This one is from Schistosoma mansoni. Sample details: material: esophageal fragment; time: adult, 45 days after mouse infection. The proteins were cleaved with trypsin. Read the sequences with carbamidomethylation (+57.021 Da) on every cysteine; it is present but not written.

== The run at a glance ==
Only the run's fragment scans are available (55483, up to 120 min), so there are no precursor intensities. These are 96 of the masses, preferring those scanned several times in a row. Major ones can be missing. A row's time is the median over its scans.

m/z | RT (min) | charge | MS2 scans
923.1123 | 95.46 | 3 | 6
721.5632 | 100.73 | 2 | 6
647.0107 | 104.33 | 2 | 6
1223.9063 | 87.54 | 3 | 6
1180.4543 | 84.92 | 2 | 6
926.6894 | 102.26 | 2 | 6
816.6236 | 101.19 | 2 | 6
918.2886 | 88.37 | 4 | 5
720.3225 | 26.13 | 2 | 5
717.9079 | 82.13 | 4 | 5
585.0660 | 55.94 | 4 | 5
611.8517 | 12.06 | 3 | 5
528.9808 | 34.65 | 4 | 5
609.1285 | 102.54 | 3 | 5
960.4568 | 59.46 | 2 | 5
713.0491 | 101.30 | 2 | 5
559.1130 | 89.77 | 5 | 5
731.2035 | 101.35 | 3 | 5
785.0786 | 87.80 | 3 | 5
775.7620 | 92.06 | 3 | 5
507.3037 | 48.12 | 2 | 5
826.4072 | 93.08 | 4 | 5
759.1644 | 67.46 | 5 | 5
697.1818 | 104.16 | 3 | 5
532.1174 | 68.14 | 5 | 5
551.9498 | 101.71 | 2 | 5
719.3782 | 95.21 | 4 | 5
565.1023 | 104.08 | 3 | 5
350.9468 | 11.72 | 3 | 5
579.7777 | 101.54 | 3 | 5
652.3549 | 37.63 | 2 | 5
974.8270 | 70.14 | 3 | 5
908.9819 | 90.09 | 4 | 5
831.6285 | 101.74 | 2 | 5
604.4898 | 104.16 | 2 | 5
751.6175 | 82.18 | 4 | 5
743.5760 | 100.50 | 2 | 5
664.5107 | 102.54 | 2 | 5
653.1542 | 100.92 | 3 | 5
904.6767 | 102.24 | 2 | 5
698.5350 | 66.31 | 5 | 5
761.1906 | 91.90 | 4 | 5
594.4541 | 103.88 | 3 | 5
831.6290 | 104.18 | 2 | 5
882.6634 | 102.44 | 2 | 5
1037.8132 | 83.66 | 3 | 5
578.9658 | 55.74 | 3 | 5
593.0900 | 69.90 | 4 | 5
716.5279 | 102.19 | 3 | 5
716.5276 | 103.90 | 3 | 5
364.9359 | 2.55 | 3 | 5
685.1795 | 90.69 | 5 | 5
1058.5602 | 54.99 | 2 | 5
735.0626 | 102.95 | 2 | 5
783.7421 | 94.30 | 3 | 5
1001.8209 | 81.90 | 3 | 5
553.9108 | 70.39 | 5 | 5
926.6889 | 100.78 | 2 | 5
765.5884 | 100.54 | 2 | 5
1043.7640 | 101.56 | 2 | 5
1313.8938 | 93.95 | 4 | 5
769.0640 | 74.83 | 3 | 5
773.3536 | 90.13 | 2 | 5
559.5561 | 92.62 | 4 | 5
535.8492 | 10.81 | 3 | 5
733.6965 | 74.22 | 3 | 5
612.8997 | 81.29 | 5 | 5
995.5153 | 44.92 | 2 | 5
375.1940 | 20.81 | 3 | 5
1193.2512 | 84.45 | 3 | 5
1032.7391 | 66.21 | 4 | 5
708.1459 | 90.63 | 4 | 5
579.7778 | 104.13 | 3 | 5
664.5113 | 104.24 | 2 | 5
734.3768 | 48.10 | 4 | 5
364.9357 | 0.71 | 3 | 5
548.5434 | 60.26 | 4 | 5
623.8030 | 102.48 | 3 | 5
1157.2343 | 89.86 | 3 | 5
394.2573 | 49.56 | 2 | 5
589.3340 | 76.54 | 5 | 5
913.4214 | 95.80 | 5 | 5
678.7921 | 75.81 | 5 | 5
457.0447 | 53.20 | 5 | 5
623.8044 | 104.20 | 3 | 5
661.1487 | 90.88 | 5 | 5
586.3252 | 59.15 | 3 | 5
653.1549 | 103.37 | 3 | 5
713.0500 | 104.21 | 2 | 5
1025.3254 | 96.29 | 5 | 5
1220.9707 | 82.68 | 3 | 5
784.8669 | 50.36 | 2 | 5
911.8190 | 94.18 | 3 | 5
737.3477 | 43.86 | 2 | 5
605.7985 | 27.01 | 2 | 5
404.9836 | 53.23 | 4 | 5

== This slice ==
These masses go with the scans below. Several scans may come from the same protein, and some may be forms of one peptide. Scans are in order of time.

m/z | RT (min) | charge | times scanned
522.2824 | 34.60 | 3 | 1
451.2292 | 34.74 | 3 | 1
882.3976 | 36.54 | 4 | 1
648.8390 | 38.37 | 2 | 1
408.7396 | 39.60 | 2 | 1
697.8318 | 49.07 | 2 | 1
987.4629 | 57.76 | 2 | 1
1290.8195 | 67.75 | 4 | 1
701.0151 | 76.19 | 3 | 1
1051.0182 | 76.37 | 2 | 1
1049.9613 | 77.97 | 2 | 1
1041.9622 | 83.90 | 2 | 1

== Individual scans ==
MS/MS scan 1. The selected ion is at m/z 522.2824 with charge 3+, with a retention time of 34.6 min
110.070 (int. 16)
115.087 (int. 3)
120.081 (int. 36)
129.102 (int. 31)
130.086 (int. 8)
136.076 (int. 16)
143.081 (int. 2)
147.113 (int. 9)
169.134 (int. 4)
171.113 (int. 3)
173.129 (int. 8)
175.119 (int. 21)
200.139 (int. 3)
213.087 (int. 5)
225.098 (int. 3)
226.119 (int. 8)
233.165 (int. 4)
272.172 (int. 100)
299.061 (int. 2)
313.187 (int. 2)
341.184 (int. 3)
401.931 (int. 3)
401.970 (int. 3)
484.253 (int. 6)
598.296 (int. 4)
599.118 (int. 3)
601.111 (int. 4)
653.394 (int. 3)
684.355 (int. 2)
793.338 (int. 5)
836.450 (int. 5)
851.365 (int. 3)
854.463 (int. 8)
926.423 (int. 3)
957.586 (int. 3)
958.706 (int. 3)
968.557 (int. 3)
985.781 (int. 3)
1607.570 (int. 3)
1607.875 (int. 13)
Peak labels:
272.172,y2
175.119,y1
854.463,b8
484.253,y4
836.450,b8-H2O
598.296,y5
171.113,b2
684.355,internal PVKEET
Assignment: IGPVKEETLNPDPR
Probability correct: 0.90
Protein: procollagen-proline 4-dioxygenase (G4VTC9)

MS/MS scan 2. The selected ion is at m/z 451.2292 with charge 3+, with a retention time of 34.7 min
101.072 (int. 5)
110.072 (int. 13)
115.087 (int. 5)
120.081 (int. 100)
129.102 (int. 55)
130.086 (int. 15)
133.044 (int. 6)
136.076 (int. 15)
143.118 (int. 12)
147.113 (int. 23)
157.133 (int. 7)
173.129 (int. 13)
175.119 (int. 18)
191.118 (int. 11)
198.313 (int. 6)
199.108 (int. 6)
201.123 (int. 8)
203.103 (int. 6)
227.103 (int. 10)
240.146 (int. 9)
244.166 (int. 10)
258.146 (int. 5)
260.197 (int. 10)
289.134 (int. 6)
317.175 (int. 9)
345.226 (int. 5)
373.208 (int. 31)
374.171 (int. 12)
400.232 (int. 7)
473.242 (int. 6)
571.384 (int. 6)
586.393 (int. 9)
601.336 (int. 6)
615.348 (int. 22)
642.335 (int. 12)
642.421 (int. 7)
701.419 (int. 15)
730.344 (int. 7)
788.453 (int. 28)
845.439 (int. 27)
Peak labels:
120.081,F immonium
129.102,y1-H2O
373.208,y3
845.439,y7
147.113,y1
130.086,y1-NH3
374.171,internal PEF
191.118,a2
473.242,internal PEFV
133.044,C(cam) immonium
601.336,y5-H2O
258.146,y2-H2O
Assignment: FACKPEFVPEK
Probability correct: 0.90
Protein: Putative adamts (A disintegrin and metalloprotease) (A0A3Q0KP96)

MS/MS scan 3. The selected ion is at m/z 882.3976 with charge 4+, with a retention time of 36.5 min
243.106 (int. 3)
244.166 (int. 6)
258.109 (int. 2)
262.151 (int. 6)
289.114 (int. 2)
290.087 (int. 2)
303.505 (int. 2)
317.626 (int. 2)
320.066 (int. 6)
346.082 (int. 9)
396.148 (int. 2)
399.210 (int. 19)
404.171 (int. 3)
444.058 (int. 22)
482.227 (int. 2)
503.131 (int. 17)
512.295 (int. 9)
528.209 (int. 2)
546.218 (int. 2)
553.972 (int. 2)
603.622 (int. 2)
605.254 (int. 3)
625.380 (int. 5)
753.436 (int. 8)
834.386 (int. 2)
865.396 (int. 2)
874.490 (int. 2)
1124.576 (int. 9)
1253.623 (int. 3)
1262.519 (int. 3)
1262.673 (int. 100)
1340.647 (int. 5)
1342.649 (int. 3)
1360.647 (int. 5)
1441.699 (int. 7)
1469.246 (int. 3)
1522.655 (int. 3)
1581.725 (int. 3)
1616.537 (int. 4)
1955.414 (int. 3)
Peak labels:
399.210,y3
1124.576,y9
512.295,y4
753.436,y6
1441.699,y12
262.151,y2
1340.647,y11
625.380,y5
1253.623,y10
546.218,b5
289.114,internal SNS
258.109,b2
528.209,b5-H2O
Assignment: (ac)-SQSNSIDNTNSHSNDSINQTSENQEQLIHSR
Probability correct: 0.90
Protein: CHCH domain-containing protein (A0A5K4F9B2)

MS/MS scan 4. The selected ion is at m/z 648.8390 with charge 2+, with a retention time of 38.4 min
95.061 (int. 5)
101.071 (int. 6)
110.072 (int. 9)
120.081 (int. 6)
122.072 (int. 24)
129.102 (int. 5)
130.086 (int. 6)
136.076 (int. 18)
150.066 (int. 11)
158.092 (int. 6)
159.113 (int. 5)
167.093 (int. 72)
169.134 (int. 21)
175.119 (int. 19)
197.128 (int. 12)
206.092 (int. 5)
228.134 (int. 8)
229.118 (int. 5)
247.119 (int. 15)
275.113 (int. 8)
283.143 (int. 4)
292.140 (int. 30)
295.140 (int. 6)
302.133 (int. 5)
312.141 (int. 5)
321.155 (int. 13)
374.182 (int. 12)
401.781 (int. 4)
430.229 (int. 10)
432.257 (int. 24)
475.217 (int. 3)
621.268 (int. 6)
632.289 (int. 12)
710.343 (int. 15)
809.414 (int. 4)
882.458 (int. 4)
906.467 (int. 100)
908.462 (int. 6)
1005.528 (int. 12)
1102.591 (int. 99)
Peak labels: no assignments
Assignment: unassigned

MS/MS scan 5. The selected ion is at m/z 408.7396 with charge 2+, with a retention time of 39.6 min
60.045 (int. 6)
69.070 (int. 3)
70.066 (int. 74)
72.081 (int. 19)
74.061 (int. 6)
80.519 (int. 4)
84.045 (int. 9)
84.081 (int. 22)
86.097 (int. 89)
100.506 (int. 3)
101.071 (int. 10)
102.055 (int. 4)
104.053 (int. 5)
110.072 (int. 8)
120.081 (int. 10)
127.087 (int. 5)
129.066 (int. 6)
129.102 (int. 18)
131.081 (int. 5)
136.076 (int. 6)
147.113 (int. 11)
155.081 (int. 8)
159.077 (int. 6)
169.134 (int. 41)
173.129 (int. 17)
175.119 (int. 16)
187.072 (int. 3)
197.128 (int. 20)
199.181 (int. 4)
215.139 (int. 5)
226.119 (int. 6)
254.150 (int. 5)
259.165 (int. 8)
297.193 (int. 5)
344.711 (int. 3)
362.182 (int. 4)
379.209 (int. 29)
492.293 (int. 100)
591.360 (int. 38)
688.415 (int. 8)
Peak labels:
492.293,y4
86.097,L/I immonium
70.066,P immonium
169.134,internal PV-CO
591.360,y5
379.209,y3
197.128,internal PV
72.081,V immonium
175.119,y1
101.071,a2
120.081,F immonium
155.081,internal GP
688.415,y6
226.119,b3
129.066,b2
254.150,internal GPV
127.087,internal GP-CO
362.182,y3-NH3
344.711,y6++
Assignment: AGPVIGFR
Probability correct: 0.99
Protein: Putative rna recognition motif containing protein (G4VFB6)

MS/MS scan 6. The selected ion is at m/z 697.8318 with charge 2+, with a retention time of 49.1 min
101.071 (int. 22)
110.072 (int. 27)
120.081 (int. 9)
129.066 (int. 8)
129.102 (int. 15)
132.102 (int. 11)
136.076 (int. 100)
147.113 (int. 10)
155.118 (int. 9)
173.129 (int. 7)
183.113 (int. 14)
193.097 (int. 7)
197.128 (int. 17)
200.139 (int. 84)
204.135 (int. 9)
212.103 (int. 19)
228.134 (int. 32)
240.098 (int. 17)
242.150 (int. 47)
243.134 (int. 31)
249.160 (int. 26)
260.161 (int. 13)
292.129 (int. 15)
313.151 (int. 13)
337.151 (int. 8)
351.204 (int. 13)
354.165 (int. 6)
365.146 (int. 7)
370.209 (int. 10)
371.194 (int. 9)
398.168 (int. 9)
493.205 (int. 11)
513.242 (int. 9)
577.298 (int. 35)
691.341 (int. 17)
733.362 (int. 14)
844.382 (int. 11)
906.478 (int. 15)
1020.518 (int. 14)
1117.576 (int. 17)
Peak labels:
136.076,Y immonium
200.139,a2
242.150,y2-H2O
228.134,b2
243.134,y2-NH3
101.071,Q immonium
260.161,y2
844.382,b10
132.102,y1
370.209,y3-H2O
371.194,y3-NH3
365.146,internal SGGY
Assignment: NISGN(deam)GVSGGYQQI
Probability correct: 0.80
Protein: Lysosome-associated membrane glycoprotein 5 (G4VSF3), if the peptide is right

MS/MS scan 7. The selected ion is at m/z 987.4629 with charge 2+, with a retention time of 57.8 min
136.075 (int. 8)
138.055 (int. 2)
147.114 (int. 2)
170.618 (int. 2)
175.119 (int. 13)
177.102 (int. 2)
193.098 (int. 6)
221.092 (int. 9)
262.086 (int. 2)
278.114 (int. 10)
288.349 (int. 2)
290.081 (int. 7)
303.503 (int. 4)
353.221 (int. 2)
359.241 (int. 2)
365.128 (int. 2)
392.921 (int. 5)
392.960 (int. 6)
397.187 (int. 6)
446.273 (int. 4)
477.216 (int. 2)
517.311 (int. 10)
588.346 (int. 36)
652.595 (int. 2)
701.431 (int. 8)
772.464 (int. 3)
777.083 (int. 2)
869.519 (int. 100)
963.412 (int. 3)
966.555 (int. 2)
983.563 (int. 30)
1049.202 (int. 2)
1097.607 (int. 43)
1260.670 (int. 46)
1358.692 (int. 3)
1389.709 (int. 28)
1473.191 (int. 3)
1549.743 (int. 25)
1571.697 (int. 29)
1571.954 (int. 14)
Peak labels:
869.519,y9
1260.670,y12
1097.607,y11
588.346,y6
983.563,y10
1389.709,y13
1549.743,y14
175.119,y1
517.311,y5
278.114,b3
221.092,b2
701.431,y7
136.075,Y immonium
290.081,internal CE
193.098,a2
446.273,y4
772.464,y8
365.128,internal GFC
359.241,y3
262.086,internal CE-CO
353.221,internal PAIA
Assignment: GYGFCEYNNPAIAASALR
Probability correct: 0.99
Protein: Putative rna recognition motif containing protein (G4VFB6)

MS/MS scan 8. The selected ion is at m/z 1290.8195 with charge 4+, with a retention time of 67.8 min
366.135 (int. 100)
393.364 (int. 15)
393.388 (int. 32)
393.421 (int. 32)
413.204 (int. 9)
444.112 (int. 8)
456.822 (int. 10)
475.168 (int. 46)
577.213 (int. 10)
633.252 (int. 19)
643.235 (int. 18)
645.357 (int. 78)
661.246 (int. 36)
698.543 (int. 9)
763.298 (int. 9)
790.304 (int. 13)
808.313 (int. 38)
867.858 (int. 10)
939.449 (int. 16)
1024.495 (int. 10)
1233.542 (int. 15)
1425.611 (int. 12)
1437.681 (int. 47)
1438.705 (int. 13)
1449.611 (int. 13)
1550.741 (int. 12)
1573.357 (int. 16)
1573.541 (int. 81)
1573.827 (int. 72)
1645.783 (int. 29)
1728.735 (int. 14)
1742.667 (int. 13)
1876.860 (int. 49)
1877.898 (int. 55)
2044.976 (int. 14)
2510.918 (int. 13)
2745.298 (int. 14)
Peak labels: no assignments
Assignment: not identified

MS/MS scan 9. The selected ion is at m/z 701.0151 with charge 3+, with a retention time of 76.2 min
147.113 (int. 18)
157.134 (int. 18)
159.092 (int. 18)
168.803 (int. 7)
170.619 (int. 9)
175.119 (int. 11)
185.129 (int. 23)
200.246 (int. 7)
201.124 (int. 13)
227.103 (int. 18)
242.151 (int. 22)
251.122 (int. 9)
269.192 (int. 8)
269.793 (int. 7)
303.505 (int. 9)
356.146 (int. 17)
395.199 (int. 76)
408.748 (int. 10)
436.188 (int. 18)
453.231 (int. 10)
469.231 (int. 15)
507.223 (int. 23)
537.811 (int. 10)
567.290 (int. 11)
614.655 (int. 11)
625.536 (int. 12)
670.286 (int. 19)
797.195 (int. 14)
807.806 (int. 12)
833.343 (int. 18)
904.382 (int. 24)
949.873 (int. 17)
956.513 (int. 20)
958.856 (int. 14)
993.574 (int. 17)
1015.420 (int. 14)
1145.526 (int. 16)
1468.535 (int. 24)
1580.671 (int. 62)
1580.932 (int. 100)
Peak labels:
904.382,y7
507.223,y4
185.129,b2
242.151,b3
956.513,b9
670.286,y5
157.134,a2
147.113,y1
436.188,y3
833.343,y6
356.146,internal PEE
1145.526,y9
469.231,internal PEEL
1015.420,y8-NH3
Assignment: ALGFPEELVIQAYYACEK
Probability correct: 0.99
Protein: UV excision repair protein RAD23 (Rad23, A9CBJ4)

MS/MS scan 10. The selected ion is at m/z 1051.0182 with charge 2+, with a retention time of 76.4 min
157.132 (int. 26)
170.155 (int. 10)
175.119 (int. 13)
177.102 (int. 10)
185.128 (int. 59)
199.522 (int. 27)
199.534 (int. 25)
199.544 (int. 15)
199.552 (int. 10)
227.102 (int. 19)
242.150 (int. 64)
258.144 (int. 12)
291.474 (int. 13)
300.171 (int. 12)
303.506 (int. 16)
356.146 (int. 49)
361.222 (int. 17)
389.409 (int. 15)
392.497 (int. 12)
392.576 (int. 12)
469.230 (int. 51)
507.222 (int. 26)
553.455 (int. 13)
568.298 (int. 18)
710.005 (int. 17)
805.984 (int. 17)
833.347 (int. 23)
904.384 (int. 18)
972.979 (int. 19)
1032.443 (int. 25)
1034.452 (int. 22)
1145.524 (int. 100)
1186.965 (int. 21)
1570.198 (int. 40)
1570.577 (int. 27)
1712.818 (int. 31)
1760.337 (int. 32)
The same neutral mass as scan 9, in a different charge state and at about the same time. Recurring here: scan 9's b2, b3, y4, y6, y7 and y9.
Peak labels:
1145.524,y9
242.150,b3
185.128,b2
469.230,internal PEEL
356.146,internal PEE
1712.818,y14
507.222,y4
157.132,a2
1032.443,y8
833.347,y6
227.102,internal PE
568.298,internal PEELV
904.384,y7
258.144,y2-H2O
Assignment: ALGFPEELVIQAYYACEK
Probability correct: 0.90
Protein: UV excision repair protein RAD23 (Rad23, A9CBJ4)

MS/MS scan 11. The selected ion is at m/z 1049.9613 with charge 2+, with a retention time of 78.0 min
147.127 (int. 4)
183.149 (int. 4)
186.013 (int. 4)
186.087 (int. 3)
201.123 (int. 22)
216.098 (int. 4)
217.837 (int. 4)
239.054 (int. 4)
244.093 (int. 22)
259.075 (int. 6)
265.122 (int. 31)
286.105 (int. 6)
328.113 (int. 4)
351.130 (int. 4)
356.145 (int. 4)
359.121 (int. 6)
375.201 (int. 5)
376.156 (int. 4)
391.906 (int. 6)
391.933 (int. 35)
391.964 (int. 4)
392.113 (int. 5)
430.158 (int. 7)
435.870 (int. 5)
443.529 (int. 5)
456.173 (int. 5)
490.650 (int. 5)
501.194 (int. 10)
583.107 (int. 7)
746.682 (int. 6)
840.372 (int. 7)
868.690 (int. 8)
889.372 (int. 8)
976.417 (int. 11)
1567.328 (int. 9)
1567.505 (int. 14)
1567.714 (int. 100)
Peak labels:
265.122,y2
244.093,b2
201.123,y2-CH4SO
976.417,y9-CH4SO
501.194,b5
430.158,b4
359.121,b3
392.113,internal DEM(ox)
375.201,internal NFL
376.156,y3-H2O
216.098,a2
Assignment: NEDAAANFLLSESLDDEM(ox)V
Probability correct: 0.90
Protein: UV excision repair protein RAD23 (Rad23, A9CBJ4)

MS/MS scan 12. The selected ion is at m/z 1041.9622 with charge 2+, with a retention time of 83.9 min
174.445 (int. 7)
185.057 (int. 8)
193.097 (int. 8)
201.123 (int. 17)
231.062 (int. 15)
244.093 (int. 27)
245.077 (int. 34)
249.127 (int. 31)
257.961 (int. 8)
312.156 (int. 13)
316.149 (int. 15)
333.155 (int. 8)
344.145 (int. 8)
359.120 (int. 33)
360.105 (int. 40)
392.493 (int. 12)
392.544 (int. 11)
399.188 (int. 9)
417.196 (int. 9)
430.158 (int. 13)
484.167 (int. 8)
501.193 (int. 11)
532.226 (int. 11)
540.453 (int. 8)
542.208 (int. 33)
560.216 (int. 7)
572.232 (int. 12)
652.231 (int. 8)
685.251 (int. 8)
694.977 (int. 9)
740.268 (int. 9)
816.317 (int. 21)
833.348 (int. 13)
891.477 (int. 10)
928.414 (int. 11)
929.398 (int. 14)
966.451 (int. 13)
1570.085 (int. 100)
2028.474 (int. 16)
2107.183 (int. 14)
Compared with scan 11, this peptide measures about 16.00 Da lighter. Recurring here: that scan's b2, b3, b4 and b5. Shifted by that mass: that scan's y2 to 249.127.
Peak labels:
360.105,internal DDE
359.120,b3
249.127,y2
244.093,b2
816.317,b8-NH3
316.149,internal SLD
929.398,b9-NH3
833.348,b8
430.158,b4
572.232,b6
501.193,b5
928.414,b9-H2O
417.196,internal LSES
344.145,internal LDD
333.155,internal ANF
484.167,b5-NH3
Assignment: NEDAAANFLLSESLDDEMV
Probability correct: 0.90
Protein: UV excision repair protein RAD23 (Rad23, A9CBJ4)

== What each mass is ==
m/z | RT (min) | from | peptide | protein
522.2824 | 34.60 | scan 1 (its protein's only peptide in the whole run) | IGPVKEETLNPDPR | procollagen-proline 4-dioxygenase (G4VTC9) (rests on one peptide)
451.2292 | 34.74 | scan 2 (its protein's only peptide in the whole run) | FACKPEFVPEK | Putative adamts (A disintegrin and metalloprotease) (A0A3Q0KP96) (rests on one peptide)
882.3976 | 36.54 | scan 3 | (ac)-SQSNSIDNTNSHSNDSINQTSENQEQLIHSR | CHCH domain-containing protein (A0A5K4F9B2)
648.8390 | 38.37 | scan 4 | unassigned | -
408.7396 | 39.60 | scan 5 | AGPVIGFR | Putative rna recognition motif containing protein (G4VFB6)
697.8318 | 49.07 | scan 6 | NISGN(deam)GVSGGYQQI (uncertain) | Lysosome-associated membrane glycoprotein 5 (G4VSF3), if the peptide is right
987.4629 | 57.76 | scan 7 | GYGFCEYNNPAIAASALR | Putative rna recognition motif containing protein (G4VFB6)
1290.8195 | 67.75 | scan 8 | unassigned | -
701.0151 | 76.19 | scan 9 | ALGFPEELVIQAYYACEK | Rad23
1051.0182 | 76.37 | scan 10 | ALGFPEELVIQAYYACEK | Rad23
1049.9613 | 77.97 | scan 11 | NEDAAANFLLSESLDDEM(ox)V | Rad23
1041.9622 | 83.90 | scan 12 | NEDAAANFLLSESLDDEMV | Rad23

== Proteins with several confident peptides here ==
- Scans 5 and 7: 2 peptides of Putative rna recognition motif containing protein (G4VFB6). These scans cover residues 39-46 and 58-75 of its 412 residues.
- Scans 9, 10, 11 and 12: 2 peptides of UV excision repair protein RAD23 (Rad23, A9CBJ4). These scans cover residues 318-354 of its 354 residues.